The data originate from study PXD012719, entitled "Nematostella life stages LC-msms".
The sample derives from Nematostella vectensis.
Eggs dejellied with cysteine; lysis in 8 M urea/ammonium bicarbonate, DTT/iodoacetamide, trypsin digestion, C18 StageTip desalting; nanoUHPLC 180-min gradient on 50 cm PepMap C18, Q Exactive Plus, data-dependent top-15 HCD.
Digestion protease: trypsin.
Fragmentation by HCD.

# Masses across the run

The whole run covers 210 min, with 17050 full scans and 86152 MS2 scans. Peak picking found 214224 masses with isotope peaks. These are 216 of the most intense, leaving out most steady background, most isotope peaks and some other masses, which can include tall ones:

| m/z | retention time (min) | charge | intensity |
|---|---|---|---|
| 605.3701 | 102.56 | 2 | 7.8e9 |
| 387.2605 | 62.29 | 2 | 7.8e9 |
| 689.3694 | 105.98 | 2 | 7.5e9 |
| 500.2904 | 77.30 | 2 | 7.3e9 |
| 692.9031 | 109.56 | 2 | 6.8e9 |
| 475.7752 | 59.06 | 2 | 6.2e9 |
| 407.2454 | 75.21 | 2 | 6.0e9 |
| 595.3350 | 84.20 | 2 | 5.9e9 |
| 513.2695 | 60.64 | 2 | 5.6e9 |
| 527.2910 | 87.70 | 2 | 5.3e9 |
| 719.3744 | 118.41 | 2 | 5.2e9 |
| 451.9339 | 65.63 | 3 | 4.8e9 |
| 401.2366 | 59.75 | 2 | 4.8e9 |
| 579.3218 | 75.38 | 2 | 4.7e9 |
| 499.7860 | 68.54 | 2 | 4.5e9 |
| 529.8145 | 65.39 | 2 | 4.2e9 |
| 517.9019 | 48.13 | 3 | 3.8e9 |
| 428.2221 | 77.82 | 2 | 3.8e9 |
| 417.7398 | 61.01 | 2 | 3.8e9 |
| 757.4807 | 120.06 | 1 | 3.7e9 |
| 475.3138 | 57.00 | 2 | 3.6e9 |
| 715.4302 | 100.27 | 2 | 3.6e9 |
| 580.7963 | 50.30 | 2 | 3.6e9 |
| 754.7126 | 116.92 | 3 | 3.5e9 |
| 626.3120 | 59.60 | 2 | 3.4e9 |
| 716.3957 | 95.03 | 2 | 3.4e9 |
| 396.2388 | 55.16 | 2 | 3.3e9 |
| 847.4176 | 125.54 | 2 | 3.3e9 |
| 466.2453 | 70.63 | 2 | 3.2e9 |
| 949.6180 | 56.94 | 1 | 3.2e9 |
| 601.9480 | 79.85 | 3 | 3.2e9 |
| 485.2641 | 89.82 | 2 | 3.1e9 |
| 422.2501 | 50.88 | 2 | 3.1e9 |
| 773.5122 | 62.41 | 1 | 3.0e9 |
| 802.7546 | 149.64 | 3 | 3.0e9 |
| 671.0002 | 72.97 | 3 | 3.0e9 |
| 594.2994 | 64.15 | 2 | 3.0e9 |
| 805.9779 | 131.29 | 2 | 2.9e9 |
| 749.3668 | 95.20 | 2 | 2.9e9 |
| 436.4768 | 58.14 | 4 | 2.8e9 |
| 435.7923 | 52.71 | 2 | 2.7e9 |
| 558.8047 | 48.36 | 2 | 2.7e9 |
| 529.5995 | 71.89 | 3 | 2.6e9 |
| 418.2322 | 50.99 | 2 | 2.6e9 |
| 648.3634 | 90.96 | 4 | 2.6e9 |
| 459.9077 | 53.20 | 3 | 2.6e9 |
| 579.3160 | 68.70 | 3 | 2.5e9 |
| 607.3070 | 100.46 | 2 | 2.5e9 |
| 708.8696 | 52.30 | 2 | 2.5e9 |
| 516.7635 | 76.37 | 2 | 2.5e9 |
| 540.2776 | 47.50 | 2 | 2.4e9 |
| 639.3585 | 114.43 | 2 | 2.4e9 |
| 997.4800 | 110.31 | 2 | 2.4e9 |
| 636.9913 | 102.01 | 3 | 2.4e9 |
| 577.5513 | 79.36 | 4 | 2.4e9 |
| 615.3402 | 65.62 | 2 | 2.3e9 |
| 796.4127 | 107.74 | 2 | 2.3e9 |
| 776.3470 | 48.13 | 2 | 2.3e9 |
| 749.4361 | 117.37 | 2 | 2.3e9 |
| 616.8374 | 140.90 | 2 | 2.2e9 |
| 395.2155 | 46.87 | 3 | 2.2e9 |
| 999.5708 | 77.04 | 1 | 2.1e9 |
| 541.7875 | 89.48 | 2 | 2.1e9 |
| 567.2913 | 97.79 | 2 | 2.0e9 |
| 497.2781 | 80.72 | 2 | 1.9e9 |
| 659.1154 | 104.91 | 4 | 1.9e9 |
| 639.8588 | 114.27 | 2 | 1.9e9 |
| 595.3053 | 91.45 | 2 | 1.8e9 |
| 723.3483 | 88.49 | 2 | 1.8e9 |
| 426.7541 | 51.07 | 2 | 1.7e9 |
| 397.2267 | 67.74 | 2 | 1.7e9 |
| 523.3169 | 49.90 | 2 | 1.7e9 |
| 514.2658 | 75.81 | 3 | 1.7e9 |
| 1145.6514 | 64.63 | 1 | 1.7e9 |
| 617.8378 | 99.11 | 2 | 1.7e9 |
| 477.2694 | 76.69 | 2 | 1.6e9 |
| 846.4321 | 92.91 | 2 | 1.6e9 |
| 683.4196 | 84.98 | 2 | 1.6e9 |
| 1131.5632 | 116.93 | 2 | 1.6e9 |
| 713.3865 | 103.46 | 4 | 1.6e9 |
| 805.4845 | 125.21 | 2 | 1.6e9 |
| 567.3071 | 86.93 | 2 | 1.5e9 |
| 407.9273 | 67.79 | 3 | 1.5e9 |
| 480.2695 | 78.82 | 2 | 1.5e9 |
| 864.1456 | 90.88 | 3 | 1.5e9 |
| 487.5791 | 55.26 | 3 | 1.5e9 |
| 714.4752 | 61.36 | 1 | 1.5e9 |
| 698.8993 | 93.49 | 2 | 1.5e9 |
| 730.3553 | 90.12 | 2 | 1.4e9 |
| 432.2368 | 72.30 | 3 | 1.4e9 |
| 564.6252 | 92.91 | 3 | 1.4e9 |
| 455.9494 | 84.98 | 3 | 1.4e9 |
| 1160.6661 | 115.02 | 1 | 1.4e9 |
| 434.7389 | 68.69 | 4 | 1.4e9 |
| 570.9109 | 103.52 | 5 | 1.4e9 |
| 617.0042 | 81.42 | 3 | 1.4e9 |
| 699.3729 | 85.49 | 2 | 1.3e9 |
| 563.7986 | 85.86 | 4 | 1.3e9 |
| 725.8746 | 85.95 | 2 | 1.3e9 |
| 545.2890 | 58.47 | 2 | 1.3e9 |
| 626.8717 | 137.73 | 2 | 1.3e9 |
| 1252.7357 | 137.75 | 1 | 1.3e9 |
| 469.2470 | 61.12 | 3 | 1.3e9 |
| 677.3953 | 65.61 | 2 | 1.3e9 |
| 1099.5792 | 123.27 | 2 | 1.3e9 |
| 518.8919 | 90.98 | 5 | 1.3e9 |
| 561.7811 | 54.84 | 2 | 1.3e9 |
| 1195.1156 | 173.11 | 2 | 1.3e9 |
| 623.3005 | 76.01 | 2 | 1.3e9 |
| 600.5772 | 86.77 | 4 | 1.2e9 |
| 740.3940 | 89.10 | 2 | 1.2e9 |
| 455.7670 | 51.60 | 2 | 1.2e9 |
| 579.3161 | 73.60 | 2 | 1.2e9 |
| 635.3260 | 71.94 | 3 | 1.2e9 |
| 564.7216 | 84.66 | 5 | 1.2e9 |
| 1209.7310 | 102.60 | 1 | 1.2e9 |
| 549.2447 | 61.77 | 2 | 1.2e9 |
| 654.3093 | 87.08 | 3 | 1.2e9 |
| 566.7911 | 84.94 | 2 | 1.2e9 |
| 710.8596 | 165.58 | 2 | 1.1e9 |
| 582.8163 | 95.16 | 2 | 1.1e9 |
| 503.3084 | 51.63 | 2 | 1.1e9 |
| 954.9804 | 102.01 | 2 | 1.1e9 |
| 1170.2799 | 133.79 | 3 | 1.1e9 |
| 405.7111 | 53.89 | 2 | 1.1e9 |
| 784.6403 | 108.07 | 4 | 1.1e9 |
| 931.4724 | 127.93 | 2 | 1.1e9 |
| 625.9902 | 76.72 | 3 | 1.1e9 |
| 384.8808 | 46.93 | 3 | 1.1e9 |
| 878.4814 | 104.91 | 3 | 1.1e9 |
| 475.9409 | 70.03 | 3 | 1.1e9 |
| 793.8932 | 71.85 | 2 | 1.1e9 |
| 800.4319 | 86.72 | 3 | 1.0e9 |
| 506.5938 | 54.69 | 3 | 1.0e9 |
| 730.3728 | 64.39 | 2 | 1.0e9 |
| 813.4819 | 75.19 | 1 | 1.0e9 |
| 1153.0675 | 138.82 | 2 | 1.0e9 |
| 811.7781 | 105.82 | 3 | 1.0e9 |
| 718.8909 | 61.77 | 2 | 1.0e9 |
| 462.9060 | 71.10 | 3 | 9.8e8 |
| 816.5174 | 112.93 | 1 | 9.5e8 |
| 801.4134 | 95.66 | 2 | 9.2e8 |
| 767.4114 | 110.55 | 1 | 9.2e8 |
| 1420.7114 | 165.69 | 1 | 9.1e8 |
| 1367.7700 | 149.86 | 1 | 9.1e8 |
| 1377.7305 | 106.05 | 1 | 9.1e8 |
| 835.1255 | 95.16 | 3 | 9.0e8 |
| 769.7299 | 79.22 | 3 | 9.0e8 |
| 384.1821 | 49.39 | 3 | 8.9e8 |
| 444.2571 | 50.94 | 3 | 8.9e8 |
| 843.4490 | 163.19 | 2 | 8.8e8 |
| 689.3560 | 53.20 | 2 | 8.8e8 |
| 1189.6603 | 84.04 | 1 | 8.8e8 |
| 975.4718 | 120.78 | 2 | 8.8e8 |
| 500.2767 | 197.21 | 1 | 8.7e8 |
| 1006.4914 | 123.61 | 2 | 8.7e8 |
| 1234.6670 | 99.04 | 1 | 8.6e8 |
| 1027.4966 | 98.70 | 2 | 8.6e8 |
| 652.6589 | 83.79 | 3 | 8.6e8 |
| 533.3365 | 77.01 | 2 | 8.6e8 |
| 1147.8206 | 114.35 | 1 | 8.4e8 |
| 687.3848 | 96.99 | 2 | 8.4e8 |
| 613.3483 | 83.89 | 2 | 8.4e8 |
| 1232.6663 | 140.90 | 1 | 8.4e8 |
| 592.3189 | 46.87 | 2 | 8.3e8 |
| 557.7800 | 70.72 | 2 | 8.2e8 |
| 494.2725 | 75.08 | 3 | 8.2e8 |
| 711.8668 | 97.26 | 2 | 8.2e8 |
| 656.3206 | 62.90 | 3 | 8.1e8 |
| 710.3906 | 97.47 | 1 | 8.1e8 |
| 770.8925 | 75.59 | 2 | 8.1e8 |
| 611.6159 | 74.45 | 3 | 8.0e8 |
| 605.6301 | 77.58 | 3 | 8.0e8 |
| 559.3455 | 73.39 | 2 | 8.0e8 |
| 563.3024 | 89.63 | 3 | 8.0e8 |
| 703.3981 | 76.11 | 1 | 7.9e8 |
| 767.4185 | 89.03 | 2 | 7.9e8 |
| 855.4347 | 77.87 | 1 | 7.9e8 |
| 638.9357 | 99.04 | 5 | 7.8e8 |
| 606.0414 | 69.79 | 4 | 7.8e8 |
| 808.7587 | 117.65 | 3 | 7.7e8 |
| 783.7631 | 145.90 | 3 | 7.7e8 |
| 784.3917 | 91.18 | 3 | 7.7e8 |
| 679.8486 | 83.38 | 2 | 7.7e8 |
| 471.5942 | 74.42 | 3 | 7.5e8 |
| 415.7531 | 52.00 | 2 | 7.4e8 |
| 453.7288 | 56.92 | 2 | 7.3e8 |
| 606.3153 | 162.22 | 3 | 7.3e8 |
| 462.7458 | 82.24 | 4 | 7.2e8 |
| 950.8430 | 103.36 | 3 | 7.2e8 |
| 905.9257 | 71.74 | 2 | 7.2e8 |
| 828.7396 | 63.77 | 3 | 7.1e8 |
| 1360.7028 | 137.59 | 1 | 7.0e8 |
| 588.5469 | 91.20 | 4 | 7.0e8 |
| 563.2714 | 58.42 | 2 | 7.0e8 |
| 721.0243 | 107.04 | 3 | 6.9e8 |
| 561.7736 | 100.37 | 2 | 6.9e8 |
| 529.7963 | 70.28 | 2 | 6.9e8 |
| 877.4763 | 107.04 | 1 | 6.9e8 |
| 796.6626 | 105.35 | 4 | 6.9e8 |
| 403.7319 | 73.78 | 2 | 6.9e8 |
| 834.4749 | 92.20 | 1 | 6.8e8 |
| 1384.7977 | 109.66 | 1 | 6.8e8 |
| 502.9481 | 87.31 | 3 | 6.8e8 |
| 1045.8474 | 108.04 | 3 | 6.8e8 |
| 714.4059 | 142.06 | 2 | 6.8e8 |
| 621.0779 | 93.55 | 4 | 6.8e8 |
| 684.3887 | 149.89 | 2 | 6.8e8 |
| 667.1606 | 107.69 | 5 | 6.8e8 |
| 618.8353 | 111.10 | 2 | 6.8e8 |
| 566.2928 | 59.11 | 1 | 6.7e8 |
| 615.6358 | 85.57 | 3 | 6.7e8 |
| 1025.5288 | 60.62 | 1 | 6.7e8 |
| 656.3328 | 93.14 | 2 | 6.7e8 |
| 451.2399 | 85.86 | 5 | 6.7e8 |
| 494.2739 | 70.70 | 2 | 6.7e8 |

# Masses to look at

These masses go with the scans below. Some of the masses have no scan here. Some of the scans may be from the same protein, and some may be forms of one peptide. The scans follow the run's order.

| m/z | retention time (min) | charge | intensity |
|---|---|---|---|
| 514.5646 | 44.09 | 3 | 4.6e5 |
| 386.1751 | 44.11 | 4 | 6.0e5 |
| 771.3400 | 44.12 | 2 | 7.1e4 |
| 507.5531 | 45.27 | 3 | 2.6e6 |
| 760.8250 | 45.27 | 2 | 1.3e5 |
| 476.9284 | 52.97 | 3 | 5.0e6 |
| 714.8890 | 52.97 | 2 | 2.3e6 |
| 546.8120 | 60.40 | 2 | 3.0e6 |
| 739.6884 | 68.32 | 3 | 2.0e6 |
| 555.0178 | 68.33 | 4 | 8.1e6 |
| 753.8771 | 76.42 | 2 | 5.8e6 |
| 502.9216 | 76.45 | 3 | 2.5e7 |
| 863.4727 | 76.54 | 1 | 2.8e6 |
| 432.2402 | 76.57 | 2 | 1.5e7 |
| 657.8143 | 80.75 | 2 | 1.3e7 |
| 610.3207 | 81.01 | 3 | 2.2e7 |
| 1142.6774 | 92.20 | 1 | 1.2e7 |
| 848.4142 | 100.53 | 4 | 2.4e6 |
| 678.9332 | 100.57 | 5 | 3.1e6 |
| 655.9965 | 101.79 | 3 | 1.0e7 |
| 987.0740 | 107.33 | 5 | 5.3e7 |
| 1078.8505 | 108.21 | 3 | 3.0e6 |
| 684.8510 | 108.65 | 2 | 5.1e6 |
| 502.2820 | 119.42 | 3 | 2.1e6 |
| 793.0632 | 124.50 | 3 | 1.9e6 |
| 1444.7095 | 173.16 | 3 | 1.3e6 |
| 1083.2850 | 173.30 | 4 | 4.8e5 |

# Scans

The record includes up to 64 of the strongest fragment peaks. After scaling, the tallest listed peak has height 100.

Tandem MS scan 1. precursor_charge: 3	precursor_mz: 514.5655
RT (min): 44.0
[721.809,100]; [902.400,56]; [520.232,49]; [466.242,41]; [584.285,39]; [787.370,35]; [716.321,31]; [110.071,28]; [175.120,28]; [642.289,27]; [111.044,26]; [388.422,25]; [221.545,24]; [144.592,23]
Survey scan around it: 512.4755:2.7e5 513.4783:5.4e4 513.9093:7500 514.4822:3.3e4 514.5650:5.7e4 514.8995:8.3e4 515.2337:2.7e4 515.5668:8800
Best candidate: VC(cam)DKHDASYYQR (firm)
Ion assignments: y11²⁺ (721.809), y7 (902.400), y8²⁺ (520.232), y3 (466.242), y9²⁺ (584.285), y6 (787.370), imm H (110.071), y1 (175.120)

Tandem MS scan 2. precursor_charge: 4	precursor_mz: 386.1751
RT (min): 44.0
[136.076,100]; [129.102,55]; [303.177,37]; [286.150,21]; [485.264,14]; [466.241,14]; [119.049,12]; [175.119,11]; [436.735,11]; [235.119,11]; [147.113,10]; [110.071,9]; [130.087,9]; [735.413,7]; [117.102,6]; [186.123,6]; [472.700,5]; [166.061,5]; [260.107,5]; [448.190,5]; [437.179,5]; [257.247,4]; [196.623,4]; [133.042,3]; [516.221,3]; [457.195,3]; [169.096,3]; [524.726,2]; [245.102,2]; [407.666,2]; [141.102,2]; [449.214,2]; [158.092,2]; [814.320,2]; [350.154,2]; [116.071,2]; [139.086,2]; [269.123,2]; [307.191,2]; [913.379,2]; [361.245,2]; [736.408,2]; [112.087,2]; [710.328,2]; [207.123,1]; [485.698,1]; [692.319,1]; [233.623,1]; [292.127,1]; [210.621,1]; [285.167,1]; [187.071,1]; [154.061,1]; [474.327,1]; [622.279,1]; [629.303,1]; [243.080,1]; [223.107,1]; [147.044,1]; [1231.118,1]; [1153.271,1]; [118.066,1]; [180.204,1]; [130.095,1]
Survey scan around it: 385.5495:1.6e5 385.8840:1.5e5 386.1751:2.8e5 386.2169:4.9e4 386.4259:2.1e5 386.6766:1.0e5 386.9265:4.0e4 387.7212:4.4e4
Best candidate: VC(cam)DKHDASYYQR (good)
Ion assignments: imm Y (136.076), y2 (303.177), y2-NH3 (286.150), y3 (466.241), y1 (175.119), imm H (110.071), b2 (260.107), b8-H2O²⁺ (448.190), imm C(cam) (133.042), b8²⁺ (457.195), y3-NH3 (449.214), y1-NH3 (158.092), y5-NH3²⁺ (350.154), b8 (913.379), imm R-NH3 (112.087), y3²⁺ (233.623), int. YQ (292.127), y2-H2O (285.167), int. DA (187.071), b5-H2O (622.279), y4 (629.303)

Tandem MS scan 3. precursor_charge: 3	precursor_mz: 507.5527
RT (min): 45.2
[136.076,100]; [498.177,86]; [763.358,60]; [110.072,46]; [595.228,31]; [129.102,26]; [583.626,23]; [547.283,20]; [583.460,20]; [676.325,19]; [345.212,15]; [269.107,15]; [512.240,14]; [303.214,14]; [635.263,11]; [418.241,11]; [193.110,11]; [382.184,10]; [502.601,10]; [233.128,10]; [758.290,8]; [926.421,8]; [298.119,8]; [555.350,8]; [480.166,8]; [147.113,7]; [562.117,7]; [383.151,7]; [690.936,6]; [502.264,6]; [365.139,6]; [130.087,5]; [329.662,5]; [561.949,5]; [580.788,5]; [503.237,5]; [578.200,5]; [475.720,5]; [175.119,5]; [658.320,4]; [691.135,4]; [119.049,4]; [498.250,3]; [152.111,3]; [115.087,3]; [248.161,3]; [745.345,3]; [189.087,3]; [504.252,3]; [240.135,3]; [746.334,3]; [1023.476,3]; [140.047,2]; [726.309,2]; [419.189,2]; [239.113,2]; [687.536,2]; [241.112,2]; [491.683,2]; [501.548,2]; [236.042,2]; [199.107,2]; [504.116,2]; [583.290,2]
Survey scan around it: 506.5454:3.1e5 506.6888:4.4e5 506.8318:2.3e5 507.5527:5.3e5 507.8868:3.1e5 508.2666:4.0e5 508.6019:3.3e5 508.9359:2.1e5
Best candidate: HMNDPYSEEDRK (firm)
Ion assignments: imm Y (136.076), b4 (498.177), y6 (763.358), imm H (110.072), b5 (595.228), y1-H2O (129.102), y4 (547.283), y5 (676.325), b2 (269.107), y8²⁺ (512.240), y2 (303.214), y3 (418.241), y6²⁺ (382.184), b6 (758.290), y7 (926.421), b5²⁺ (298.119), b4-H2O (480.166), y1 (147.113), b3 (383.151), b3-H2O (365.139), y1-NH3 (130.087), y5-H2O²⁺ (329.662), y8-H2O²⁺ (503.237), b5-NH3 (578.200), y5-H2O (658.320), y2²⁺ (152.111), y6-H2O (745.345), y6-NH3 (746.334), y8 (1023.476), a2 (241.112), prec-H2O³⁺ (501.548)

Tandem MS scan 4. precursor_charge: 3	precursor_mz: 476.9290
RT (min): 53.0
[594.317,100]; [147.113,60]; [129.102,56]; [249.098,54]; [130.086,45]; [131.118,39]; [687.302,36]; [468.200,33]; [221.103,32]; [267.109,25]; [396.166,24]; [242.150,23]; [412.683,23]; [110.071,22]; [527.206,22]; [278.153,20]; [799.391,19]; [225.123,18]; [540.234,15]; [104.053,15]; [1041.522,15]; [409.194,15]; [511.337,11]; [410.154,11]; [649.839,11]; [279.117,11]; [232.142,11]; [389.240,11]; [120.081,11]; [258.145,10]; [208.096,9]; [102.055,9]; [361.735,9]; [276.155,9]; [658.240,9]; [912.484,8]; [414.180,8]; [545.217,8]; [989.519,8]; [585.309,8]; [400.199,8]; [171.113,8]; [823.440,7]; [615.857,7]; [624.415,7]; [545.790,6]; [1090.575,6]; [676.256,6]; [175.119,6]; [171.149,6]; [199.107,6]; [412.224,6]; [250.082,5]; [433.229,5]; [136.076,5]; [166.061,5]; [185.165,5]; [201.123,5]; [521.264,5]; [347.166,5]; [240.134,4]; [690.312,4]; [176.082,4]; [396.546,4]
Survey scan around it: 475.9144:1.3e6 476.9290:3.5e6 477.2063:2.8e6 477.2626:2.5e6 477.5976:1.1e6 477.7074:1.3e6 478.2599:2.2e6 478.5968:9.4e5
Best candidate: IQPTTDRIDIEK (firm)
Ion assignments: y10²⁺ (594.317), y1 (147.113), y1-H2O (129.102), y1-NH3 (130.086), b2 (242.150), b2-NH3 (225.123), y11-NH3²⁺ (649.839), y3 (389.240), y2-H2O (258.145), imm E (102.055), y2 (276.155), y8 (989.519), y10-H2O²⁺ (585.309), y9²⁺ (545.790), y9 (1090.575), y10³⁺ (396.546)
Probably co-isolated: EHFMMMK [z=2] - b2 (267.109), y2 (278.153), y3 (409.194), b3 (414.180), y4 (540.234), b4 (545.217), b5 (676.256), y5 (687.302)

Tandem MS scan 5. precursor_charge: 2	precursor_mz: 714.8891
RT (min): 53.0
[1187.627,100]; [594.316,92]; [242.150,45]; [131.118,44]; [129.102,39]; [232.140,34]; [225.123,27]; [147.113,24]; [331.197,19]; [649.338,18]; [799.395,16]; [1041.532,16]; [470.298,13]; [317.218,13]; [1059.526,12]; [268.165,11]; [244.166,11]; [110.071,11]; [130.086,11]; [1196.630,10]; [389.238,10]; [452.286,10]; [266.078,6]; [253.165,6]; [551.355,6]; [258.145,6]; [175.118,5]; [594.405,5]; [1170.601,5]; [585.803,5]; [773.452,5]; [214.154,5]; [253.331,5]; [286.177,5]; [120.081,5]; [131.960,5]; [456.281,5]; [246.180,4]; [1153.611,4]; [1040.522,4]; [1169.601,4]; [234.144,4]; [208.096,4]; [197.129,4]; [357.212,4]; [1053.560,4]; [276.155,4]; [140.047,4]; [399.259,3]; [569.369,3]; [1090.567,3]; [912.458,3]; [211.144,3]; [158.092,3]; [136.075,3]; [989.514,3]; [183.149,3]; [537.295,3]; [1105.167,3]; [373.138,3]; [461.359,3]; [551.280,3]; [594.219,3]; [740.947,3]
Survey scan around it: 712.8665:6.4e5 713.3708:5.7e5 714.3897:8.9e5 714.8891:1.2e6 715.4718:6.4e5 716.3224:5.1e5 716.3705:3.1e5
The same neutral mass as scan 4, in a different charge state and at about the same time. Shared peaks include scan 4's b2, y1, y2, y3, y8, y9 and y10²⁺.
Best candidate: IQPTTDRIDIEK (firm)
Ion assignments: y10 (1187.627), y10²⁺ (594.316), b2 (242.150), y1-H2O (129.102), b2-NH3 (225.123), y1 (147.113), y11-H2O²⁺ (649.338), y1-NH3 (130.086), y3 (389.238), y2-H2O (258.145), y10-NH3 (1170.601), y10-NH3²⁺ (585.803), y6 (773.452), a2 (214.154), b10 (1153.611), b9 (1040.522), y10-H2O (1169.601), y2 (276.155), y9 (1090.567), y8 (989.514)

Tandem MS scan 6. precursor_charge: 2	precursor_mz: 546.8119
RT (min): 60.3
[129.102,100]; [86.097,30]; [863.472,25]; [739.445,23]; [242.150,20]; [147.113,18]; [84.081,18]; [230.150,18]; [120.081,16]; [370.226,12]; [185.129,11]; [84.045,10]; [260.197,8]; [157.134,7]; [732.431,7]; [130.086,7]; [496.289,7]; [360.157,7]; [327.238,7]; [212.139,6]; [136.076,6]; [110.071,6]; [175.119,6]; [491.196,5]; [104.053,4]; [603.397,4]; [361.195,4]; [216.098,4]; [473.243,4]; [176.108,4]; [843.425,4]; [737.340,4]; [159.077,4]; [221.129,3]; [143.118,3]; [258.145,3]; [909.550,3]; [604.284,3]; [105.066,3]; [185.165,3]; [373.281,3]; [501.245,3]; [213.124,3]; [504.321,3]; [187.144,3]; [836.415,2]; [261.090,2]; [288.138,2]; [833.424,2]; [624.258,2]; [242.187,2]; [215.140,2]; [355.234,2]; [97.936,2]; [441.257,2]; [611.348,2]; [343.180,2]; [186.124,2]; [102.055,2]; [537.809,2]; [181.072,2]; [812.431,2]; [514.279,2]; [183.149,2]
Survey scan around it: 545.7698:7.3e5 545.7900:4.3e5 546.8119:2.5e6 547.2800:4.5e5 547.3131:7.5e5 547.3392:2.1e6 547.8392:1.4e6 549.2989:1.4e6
Best candidate: TKMEVMILK (firm)
Ion assignments: y1-H2O (129.102), imm L/I (86.097), y7 (863.472), y1 (147.113), imm K-NH3 (84.081), b2 (230.150), imm E-H2O (84.045), y2 (260.197), y6 (732.431), y1-NH3 (130.086), y8²⁺ (496.289), int. MEV (360.157), b2-H2O (212.139), int. MEVM (491.196), imm M (104.053), int. EVMI (473.243), y3 (373.281), b2-NH3 (213.124), y4 (504.321), b7 (833.424), y2-H2O (242.187), b3-H2O (343.180), imm E (102.055), prec-H2O²⁺ (537.809)

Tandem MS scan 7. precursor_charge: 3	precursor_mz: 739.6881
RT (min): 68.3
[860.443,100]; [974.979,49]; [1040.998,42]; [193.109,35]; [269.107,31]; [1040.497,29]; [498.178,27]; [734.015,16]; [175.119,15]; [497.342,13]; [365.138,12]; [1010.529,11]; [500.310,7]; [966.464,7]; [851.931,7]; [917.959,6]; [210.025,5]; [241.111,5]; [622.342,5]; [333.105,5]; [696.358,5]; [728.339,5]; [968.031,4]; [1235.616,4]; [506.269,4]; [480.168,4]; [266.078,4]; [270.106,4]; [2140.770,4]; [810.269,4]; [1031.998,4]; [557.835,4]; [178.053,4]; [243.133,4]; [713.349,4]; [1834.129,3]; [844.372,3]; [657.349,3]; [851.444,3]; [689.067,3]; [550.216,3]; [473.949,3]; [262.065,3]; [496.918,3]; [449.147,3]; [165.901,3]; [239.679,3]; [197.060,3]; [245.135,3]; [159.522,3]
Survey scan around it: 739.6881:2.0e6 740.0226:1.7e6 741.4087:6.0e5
Compared with scan 3, this peptide measures about 696.41 Da heavier. Shared peaks include scan 3's b2 and b4. Moved by the same mass, divided by the ion's charge: scan 3's y2²⁺ to 500.310 (y7²⁺ here), y8²⁺ to 860.443 (y13²⁺ here).
Best candidate: HMNDPYSEEDRKWQLLR (firm)
Ion assignments: y13²⁺ (860.443), y15²⁺ (974.979), y16²⁺ M+1 (1040.998), b2 (269.107), y16²⁺ (1040.497), b4 (498.178), prec-NH3³⁺ (734.015), y1 (175.119), b3-H2O (365.138), y7²⁺ (500.310), y15-NH3²⁺ (966.464), y13-NH3²⁺ (851.931), y14²⁺ (917.959), a2 (241.111), y9²⁺ (622.342), b4-H2O (480.168), y16-NH3²⁺ (1031.998), y8²⁺ (557.835), y13-H2O²⁺ (851.444)

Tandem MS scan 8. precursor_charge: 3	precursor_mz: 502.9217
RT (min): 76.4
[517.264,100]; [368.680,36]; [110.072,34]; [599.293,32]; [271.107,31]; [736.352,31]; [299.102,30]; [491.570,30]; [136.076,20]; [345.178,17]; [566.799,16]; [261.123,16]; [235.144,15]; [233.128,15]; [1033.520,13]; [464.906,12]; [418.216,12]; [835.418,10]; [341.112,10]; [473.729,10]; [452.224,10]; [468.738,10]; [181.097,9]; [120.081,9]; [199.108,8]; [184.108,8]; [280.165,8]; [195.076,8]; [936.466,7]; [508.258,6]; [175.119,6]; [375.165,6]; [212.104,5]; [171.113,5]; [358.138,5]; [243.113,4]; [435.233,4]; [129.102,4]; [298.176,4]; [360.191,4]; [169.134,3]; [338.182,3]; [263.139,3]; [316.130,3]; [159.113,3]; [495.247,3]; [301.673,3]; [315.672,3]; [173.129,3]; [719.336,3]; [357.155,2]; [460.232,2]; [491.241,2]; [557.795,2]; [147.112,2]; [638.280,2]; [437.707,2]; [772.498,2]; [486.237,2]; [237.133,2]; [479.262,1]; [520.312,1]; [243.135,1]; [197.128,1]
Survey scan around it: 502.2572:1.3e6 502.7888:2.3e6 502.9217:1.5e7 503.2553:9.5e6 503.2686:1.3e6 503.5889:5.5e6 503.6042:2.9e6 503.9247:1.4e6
Best candidate: NPYVPTVHFNYR (firm)
Ion assignments: y8²⁺ (517.264), y5²⁺ (368.680), imm H (110.072), y4 (599.293), y5 (736.352), imm Y (136.076), y9²⁺ (566.799), int. PY (261.123), int. YV-CO (235.144), int. PY-CO (233.128), y8 (1033.520), y11³⁺ (464.906), y6²⁺ (418.216), y6 (835.418), y3 (452.224), y7²⁺ (468.738), int. PT-H2O (181.097), imm F (120.081), int. PT (199.108), a2 (184.108), int. VPT-H2O (280.165), b2-NH3 (195.076), y7 (936.466), y8-H2O²⁺ (508.258), y1 (175.119), b3 (375.165), b2 (212.104), int. PT-CO (171.113), b3-NH3 (358.138), int. PTVH (435.233), int. VPT (298.176), int. PYV (360.191), int. VP-CO (169.134), y2 (338.182), int. YV (263.139), b3-H2O (357.155), y9-H2O²⁺ (557.795), int. VH (237.133), int. VP (197.128)

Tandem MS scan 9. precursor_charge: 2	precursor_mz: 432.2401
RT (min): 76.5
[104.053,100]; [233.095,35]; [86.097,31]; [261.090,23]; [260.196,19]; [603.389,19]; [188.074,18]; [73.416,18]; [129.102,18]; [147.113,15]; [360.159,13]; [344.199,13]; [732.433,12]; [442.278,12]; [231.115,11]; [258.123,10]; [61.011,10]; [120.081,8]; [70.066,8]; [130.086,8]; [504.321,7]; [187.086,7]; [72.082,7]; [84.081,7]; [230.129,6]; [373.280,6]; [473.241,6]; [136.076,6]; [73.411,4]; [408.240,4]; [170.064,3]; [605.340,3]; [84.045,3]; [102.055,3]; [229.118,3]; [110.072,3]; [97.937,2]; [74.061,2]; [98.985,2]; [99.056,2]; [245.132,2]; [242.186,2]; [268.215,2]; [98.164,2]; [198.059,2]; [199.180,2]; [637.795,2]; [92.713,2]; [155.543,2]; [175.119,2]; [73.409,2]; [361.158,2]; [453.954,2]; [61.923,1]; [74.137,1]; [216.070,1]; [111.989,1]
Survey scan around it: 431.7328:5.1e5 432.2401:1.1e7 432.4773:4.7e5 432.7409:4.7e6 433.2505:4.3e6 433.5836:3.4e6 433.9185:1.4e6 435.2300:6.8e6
Compared with scan 6, the neutral mass is about 229.14 Da lighter. Shared peaks include that scan's y1, y2, y3, y4 and y6.
Best candidate: MEVMILK (firm)
Ion assignments: imm M (104.053), a2 (233.095), imm L/I (86.097), b2 (261.090), y2 (260.196), y5 (603.389), y1-H2O (129.102), y1 (147.113), b3 (360.159), int. VMI (344.199), y6 (732.433), int. VM (231.115), y1-NH3 (130.086), y4 (504.321), imm V (72.082), imm K-NH3 (84.081), y3 (373.280), int. EVMI (473.241), imm E-H2O (84.045), imm E (102.055), int. EV (229.118), int. MI (245.132), y2-H2O (242.186)

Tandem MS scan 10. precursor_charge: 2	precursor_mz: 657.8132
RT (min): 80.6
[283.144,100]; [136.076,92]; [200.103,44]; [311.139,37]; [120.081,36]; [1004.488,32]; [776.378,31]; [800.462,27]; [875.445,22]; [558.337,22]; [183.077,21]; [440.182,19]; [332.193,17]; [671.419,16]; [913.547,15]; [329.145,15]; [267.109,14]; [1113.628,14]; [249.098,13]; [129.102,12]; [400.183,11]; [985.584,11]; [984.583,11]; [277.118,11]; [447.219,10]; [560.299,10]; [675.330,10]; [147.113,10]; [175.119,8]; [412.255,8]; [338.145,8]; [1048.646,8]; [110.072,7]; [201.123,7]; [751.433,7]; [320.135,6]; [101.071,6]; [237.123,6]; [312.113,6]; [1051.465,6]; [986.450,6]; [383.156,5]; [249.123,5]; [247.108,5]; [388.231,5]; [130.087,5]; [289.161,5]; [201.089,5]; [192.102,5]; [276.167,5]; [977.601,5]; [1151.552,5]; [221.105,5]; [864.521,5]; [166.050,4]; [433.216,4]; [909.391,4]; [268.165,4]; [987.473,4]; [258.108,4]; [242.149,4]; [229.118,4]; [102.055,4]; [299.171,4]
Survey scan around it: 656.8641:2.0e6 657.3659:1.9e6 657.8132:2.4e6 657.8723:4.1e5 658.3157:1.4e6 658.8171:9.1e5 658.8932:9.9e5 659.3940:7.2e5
Best candidate: YFEVTDIDGQK (firm)
Ion assignments: a2 (283.144), imm Y (136.076), b2 (311.139), imm F (120.081), y9 (1004.488), y7 (776.378), y8 (875.445), b3 (440.182), y3 (332.193), y1-H2O (129.102), int. FE (277.118), y4 (447.219), y5 (560.299), y6 (675.330), y1 (147.113), int. VT (201.123), imm Q (101.071), int. FE-CO (249.123), y1-NH3 (130.087), y10 (1151.552), int. EV (229.118), imm E (102.055)
Probably co-isolated: AQEAIEIGLVNR [z=2] - y1 (175.119), b2 (200.103), y2 (289.161), b3 (329.145), y3 (388.231), b4 (400.183), y5 (558.337), y6 (671.419), y7 (800.462), y8 (913.547), y9 (984.583), y10 (1113.628)

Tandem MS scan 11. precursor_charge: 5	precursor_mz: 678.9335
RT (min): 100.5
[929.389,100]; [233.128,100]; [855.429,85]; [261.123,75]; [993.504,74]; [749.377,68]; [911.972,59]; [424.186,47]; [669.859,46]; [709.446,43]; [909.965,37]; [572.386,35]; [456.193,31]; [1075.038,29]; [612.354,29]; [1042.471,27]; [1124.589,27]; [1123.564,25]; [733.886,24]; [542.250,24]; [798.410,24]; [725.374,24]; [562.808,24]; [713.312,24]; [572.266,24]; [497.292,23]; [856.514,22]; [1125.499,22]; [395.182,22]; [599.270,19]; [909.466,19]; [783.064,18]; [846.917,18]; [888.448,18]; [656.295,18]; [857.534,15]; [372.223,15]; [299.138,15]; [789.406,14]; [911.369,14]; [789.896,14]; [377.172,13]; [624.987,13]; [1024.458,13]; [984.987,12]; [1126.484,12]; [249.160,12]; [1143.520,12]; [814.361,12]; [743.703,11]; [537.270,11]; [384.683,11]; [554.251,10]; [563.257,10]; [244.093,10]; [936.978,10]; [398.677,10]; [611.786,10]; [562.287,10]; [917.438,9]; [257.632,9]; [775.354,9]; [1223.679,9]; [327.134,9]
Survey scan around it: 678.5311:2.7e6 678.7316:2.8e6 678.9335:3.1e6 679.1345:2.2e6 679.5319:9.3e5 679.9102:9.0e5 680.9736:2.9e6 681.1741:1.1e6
Best candidate: HAWFGGGTDLTPYYLNEQDVMHFHGVLKR selected as M+2 (firm)
Ion assignments: b9 (929.389), int. PY-CO (233.128), y14²⁺ (855.429), int. PY (261.123), y16²⁺ (993.504), y18³⁺ (749.377), y15²⁺ (911.972), int. PYY (424.186), y11²⁺ (669.859), y6 (709.446), y5 (572.386), b9-H2O²⁺ (456.193), y17²⁺ (1075.038), b10 (1042.471), y18²⁺ (1123.564), y12²⁺ (733.886), b4 (542.250), y13²⁺ (798.410), y12-NH3²⁺ (725.374), y9²⁺ (562.808), b7 (713.312), b11²⁺ (572.266), y8²⁺ (497.292), y7 (856.514), b11-H2O (1125.499), b3 (395.182), b5 (599.270), y19³⁺ (783.064), y14-NH3²⁺ (846.917), b6 (656.295), int. YY-CO (299.138), y13-H2O²⁺ (789.406), b9-H2O (911.369), y13-NH3²⁺ (789.896), b3-H2O (377.172), b10-H2O (1024.458), y16-NH3²⁺ (984.987), b11 (1143.520), b8 (814.361), int. PYYL (537.270), b11-H2O²⁺ (563.257), int. NE (244.093), b8-H2O²⁺ (398.677), b12-H2O²⁺ (611.786), y10 (1223.679), int. YY (327.134)

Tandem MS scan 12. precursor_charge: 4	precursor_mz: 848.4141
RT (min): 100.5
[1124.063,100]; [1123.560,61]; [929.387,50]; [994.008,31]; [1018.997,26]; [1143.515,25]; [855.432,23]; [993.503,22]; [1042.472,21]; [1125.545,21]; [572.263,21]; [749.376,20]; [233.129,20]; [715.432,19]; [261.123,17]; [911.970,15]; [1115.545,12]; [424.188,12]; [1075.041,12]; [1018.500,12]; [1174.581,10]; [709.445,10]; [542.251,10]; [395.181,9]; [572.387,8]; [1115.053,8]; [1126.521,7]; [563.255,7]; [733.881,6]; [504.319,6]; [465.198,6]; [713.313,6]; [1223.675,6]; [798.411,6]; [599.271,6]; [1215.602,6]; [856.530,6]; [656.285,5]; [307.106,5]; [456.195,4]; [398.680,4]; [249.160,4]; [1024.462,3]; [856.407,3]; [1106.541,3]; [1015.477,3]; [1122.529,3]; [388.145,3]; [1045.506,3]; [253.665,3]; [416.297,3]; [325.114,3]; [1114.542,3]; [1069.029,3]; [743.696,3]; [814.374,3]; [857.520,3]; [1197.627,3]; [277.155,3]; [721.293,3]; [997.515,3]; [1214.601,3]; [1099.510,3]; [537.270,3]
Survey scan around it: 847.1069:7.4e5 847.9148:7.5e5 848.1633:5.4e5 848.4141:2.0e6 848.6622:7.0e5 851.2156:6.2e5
Best candidate: HAWFGGGTDLTPYYLNEQDVMHFHGVLKR selected as M+2 (firm)
Ion assignments: y18²⁺ M+1 (1124.063), y18²⁺ (1123.560), b9 (929.387), y16²⁺ M+1 (994.008), b11 (1143.515), y14²⁺ (855.432), y16²⁺ (993.503), b10 (1042.472), b11²⁺ (572.263), y18³⁺ (749.376), int. PY-CO (233.129), int. PY (261.123), y15²⁺ (911.970), y18-NH3²⁺ M+1 (1115.545), int. PYY (424.188), y17²⁺ (1075.041), y6 (709.445), b4 (542.251), b3 (395.181), y5 (572.387), y18-NH3²⁺ (1115.053), b11-H2O²⁺ (563.255), y12²⁺ (733.881), b9²⁺ (465.198), b7 (713.313), y10 (1223.675), y13²⁺ (798.411), b5 (599.271), b9-H2O²⁺ (456.195), b8-H2O²⁺ (398.680), int. YL-CO (249.160), b10-H2O (1024.462), y3 (416.297), int. YL (277.155), int. PYYL (537.270)

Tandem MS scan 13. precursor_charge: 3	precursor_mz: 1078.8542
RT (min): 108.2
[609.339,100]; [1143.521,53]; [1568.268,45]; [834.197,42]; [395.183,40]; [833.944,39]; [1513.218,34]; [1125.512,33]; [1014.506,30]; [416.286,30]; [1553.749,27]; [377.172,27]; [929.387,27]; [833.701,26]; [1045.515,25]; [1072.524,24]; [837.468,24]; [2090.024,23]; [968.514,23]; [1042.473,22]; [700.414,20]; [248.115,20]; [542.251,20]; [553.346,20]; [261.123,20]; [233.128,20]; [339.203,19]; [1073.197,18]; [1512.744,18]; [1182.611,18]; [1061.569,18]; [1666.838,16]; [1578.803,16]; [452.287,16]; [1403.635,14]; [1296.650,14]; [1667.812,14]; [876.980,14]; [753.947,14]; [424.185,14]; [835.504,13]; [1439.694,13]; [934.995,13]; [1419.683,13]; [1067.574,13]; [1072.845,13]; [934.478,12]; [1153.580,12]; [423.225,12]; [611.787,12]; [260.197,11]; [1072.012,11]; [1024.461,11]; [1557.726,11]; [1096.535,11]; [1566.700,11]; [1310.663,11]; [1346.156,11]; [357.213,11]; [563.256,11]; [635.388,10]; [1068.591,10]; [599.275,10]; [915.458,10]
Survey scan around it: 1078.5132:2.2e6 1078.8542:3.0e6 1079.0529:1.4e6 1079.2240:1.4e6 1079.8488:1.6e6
Best candidate: HAWFGGGTDLTPYYLNEQDVMHFHGVLK selected as M+2 (firm)
Ion assignments: b11 (1143.521), b3 (395.183), b11-H2O (1125.512), y4 (416.286), y13 (1553.749), b3-H2O (377.172), b9 (929.387), y17²⁺ (1045.515), y7 (837.468), y17 (2090.024), y8 (968.514), b10 (1042.473), y6 (700.414), b4 (542.251), y5 (553.346), int. PY (261.123), int. PY-CO (233.128), y10 (1182.611), y14 (1666.838), b13 (1403.635), int. PYY (424.185), y12 (1439.694), y25²⁺ (1419.683), y9 (1067.574), b12-H2O²⁺ (611.787), y2 (260.197), b10-H2O (1024.461), b14 (1566.700), y11 (1310.663), y24²⁺ (1346.156), b11-H2O²⁺ (563.256), b5 (599.275), y15²⁺ (915.458)

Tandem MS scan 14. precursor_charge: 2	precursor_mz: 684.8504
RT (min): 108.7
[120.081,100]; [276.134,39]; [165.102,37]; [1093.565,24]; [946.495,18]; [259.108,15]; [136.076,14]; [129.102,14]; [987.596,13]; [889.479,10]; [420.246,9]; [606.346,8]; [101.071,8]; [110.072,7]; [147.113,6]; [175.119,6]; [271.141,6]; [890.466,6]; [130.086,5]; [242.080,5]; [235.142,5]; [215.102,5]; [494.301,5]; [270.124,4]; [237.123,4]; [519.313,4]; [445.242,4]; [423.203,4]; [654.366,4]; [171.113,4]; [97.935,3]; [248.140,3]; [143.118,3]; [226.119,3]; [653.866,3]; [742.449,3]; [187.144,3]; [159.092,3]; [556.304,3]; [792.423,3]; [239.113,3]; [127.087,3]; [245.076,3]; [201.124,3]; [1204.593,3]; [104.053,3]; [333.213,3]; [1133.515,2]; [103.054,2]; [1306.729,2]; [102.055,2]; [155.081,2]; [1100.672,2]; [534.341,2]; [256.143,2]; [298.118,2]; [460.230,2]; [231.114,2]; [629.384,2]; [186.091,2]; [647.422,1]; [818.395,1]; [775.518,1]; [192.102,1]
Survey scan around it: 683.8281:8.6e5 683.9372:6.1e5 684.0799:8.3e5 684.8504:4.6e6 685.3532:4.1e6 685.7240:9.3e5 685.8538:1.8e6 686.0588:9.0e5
Best candidate: FQFGPWSVSSVK (firm)
Ion assignments: imm F (120.081), b2 (276.134), y10 (1093.565), y9 (946.495), b2-NH3 (259.108), y1-H2O (129.102), y8 (889.479), y4 (420.246), y6 (606.346), imm Q (101.071), y1 (147.113), y1-NH3 (130.086), y5 (519.313), y8²⁺ (445.242), b3 (423.203), a2 (248.140), imm W (159.092), y7 (792.423), int. GP-CO (127.087), y3 (333.213), int. GP (155.081)
Probably co-isolated: QWQQINGVLPDKIIVFR [z=3] - y1 (175.119), y4 (534.341), y5 (647.422), y6 (775.518), y8 (987.596)

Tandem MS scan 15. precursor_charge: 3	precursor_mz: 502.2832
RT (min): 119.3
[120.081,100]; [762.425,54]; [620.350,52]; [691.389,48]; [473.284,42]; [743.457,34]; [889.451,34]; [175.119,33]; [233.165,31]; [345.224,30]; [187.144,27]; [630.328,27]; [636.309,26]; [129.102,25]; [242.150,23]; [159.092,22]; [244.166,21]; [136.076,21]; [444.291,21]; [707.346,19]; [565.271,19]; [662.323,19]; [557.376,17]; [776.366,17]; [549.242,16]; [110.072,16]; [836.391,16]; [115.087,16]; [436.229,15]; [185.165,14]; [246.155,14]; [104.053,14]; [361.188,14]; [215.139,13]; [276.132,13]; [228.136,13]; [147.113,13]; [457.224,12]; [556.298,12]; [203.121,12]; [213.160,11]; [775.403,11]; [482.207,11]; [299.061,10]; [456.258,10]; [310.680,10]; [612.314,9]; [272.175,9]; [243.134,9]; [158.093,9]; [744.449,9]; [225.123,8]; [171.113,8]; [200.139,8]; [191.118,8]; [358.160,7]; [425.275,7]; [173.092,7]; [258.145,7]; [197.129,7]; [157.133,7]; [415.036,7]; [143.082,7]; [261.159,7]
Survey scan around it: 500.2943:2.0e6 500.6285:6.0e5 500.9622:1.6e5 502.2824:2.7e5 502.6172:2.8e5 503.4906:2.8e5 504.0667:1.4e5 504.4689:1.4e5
Best candidate: IQLGSMIAAFQVAR (firm)
Ion assignments: imm F (120.081), y7 (762.425), y5 (620.350), y6 (691.389), y4 (473.284), y1 (175.119), y3 (345.224), b6 (630.328), b2 (242.150), int. AA-CO (115.087), y2 (246.155), imm M (104.053), int. FQ (276.132), int. QV (228.136), y4-NH3 (456.258), y5²⁺ (310.680), b6-H2O (612.314), y1-NH3 (158.093), b2-NH3 (225.123), int. LG (171.113), int. QV-CO (200.139), int. LGS (258.145), int. AA (143.082)

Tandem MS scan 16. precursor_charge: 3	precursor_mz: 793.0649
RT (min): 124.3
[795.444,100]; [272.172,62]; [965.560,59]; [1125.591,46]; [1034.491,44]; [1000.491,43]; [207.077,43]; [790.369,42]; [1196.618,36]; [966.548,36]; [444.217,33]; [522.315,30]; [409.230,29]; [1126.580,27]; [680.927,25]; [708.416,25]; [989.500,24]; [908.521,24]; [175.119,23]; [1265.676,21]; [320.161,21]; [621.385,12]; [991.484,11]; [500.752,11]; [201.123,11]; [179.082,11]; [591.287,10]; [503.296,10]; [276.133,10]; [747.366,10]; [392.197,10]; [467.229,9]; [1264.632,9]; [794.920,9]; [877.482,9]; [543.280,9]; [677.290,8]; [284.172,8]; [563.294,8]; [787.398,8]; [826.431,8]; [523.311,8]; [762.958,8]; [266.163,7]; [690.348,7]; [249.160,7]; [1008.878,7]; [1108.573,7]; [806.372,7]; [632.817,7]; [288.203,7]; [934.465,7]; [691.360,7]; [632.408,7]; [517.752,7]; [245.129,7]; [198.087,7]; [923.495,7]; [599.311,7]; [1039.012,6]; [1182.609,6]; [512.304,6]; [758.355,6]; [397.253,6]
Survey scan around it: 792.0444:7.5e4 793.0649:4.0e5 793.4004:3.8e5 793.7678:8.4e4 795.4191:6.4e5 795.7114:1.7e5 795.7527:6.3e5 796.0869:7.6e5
Best candidate: (carb)-GFKGEDLPFFAC(cam)GISSVIHPR (fair)
Ion assignments: y7 (795.444), y2 (272.172), y9 (965.560), y10 (1125.591), b9 (1034.491), b7 (790.369), y11 (1196.618), b8²⁺ (444.217), y4 (522.315), y3 (409.230), y6 (708.416), y8 (908.521), y1 (175.119), y5 (621.385), int. IS (201.123), b10²⁺ (591.287), int. PFF (392.197), b6 (677.290), y10²⁺ (563.294), prec-NH3³⁺ (787.398), b9²⁺ (517.752), int. PF (245.129)

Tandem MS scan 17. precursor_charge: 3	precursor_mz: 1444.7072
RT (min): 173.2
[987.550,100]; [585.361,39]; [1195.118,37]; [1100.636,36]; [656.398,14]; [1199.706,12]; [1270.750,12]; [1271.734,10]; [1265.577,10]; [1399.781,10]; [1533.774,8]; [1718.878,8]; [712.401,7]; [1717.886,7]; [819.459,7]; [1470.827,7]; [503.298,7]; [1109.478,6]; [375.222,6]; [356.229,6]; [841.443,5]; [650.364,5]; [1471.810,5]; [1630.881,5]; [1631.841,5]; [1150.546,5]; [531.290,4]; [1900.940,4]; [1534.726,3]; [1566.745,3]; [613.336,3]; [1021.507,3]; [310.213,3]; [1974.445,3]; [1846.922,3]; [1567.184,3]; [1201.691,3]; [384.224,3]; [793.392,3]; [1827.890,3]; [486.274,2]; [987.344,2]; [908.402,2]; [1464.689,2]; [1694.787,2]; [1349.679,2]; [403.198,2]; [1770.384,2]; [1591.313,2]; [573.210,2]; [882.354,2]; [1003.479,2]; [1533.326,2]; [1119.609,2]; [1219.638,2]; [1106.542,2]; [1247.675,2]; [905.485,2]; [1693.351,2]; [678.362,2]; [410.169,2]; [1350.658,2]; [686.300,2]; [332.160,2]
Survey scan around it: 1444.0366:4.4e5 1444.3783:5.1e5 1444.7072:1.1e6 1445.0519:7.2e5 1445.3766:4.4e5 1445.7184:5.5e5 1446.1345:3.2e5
Best candidate: GVGGIFFDDLEDPTEEKLFN(deam)FLESC(cam)AEAVIPAYAPIVEK selected as M+1 (good)
Ion assignments: y9 (987.550), y5 (585.361), y10 (1100.636), y6 (656.398), y11 (1199.706), y12 (1270.750), b12 (1265.577), y13 (1399.781), y27²⁺ (1533.774), y16 M+1 (1718.878), y16 (1717.886), y7 (819.459), y14 (1470.827), a6 (503.298), y3 (375.222), a5 (356.229), a7 (650.364), y15 (1630.881), b11 (1150.546), b6 (531.290), y33²⁺ (1900.940), int. PAYAPI (613.336), b10 (1021.507), int. VIP (310.213), y34²⁺ (1974.445), y17 (1846.922), b5 (384.224), b8 (793.392), b9 (908.402), int. PAYA (403.198), y28²⁺ (1591.313), b10-H2O (1003.479), b7 (678.362), int. FFD (410.169), int. PAY (332.160)

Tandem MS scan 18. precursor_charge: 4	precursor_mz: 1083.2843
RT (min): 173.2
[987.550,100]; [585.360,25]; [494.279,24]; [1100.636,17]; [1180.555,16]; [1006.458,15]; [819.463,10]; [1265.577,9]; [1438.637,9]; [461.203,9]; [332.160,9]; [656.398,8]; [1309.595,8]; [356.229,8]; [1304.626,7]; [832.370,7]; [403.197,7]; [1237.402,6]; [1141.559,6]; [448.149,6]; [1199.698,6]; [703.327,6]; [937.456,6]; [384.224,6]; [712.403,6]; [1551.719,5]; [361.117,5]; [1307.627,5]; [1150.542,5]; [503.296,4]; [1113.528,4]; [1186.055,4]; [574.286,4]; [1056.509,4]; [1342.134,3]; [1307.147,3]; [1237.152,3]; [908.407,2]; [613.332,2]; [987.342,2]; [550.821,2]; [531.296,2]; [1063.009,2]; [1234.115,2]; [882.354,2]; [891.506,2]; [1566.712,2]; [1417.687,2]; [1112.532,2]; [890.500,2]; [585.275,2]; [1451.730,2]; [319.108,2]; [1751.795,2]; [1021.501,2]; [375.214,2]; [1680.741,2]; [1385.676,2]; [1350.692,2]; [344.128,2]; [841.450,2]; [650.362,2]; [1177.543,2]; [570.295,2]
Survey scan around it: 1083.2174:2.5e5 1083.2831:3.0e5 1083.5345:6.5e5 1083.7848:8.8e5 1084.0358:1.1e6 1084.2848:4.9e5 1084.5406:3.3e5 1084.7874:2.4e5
Best candidate: GVGGIFFDDLEDPTEEKLFNFLESC(cam)AEAVIPAYAPIVEK (good)
Ion assignments: y9 (987.550), y5 (585.360), y9²⁺ (494.279), y10 (1100.636), y7 (819.463), b12 (1265.577), int. PAY (332.160), y6 (656.398), a5 (356.229), int. PAYA (403.197), y30³⁺ (1141.559), int. ESC(cam)A (448.149), y11 (1199.698), b5 (384.224), int. C(cam)AE (361.117), b11 (1150.542), a6 (503.296), b21²⁺ (1186.055), b24-NH3²⁺ (1342.134), b9 (908.407), int. PAYAPI (613.332), y10²⁺ (550.821), b6 (531.296), y8 M+1 (891.506), b20²⁺ (1112.532), y8 (890.500), int. SC(cam)A (319.108), b10 (1021.501), b21-NH3²⁺ (1177.543)

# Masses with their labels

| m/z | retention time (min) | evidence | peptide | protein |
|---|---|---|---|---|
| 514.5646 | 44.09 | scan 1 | VC(cam)DKHDASYYQR | coproporphyrinogen oxidase (A7S4S5) |
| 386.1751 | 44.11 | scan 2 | VC(cam)DKHDASYYQR | coproporphyrinogen oxidase (A7S4S5) |
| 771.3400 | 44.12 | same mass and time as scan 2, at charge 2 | VC(cam)DKHDASYYQR | coproporphyrinogen oxidase (A7S4S5) |
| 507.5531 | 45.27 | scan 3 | HMNDPYSEEDRK | coproporphyrinogen oxidase (A7S4S5) |
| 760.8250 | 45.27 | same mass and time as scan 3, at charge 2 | HMNDPYSEEDRK | coproporphyrinogen oxidase (A7S4S5) |
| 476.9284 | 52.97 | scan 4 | IQPTTDRIDIEK | TIP41-like protein (A7RPF4) |
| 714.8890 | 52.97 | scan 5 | IQPTTDRIDIEK | TIP41-like protein (A7RPF4) |
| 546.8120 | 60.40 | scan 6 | TKMEVMILK | coproporphyrinogen oxidase (A7S4S5) |
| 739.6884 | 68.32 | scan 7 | HMNDPYSEEDRKWQLLR | coproporphyrinogen oxidase (A7S4S5) |
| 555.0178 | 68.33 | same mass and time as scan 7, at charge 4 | HMNDPYSEEDRKWQLLR | coproporphyrinogen oxidase (A7S4S5) |
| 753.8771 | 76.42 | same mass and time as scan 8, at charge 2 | NPYVPTVHFNYR | coproporphyrinogen oxidase (A7S4S5) |
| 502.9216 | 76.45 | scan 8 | NPYVPTVHFNYR | coproporphyrinogen oxidase (A7S4S5) |
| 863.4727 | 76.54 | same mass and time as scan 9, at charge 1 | MEVMILK | coproporphyrinogen oxidase (A7S4S5) |
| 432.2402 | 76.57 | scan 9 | MEVMILK | coproporphyrinogen oxidase (A7S4S5) |
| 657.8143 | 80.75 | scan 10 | YFEVTDIDGQK | coproporphyrinogen oxidase (A7S4S5) |
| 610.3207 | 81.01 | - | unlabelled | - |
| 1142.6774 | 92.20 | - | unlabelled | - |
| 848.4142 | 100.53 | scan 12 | HAWFGGGTDLTPYYLNEQDVMHFHGVLKR selected as M+2 | coproporphyrinogen oxidase (A7S4S5) |
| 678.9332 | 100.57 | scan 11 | HAWFGGGTDLTPYYLNEQDVMHFHGVLKR selected as M+2 | coproporphyrinogen oxidase (A7S4S5) |
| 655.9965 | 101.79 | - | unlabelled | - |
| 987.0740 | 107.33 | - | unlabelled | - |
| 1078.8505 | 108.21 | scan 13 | HAWFGGGTDLTPYYLNEQDVMHFHGVLK selected as M+2 | coproporphyrinogen oxidase (A7S4S5) |
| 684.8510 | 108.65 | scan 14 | FQFGPWSVSSVK | TIP41-like protein (A7RPF4) |
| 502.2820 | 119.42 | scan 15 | IQLGSMIAAFQVAR | Activator 1 subunit 5 (A7S523) |
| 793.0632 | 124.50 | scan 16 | (carb)-GFKGEDLPFFAC(cam)GISSVIHPR (uncertain) | coproporphyrinogen oxidase (A7S4S5), if the peptide is right |
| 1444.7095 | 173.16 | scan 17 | GVGGIFFDDLEDPTEEKLFN(deam)FLESC(cam)AEAVIPAYAPIVEK selected as M+1 | coproporphyrinogen oxidase (A7S4S5) |
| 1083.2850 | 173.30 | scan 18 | GVGGIFFDDLEDPTEEKLFNFLESC(cam)AEAVIPAYAPIVEK | coproporphyrinogen oxidase (A7S4S5) |

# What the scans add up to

- Scans 1, 2, 3, 6, 7, 8, 9, 10, 11, 12, 13, 17 and 18: 10 peptides of coproporphyrinogen oxidase (NEMVEDRAFT_v1g229388, A7S4S5). These scans cover residues 20-28, 118-181 and 200-255 of its 321 residues. Scan 16 may belong here too.
- Scans 4, 5 and 14: 2 peptides of TIP41-like protein (NEMVEDRAFT_v1g232080, A7RPF4). These scans cover residues 7-18 and 124-135 of its 265 residues.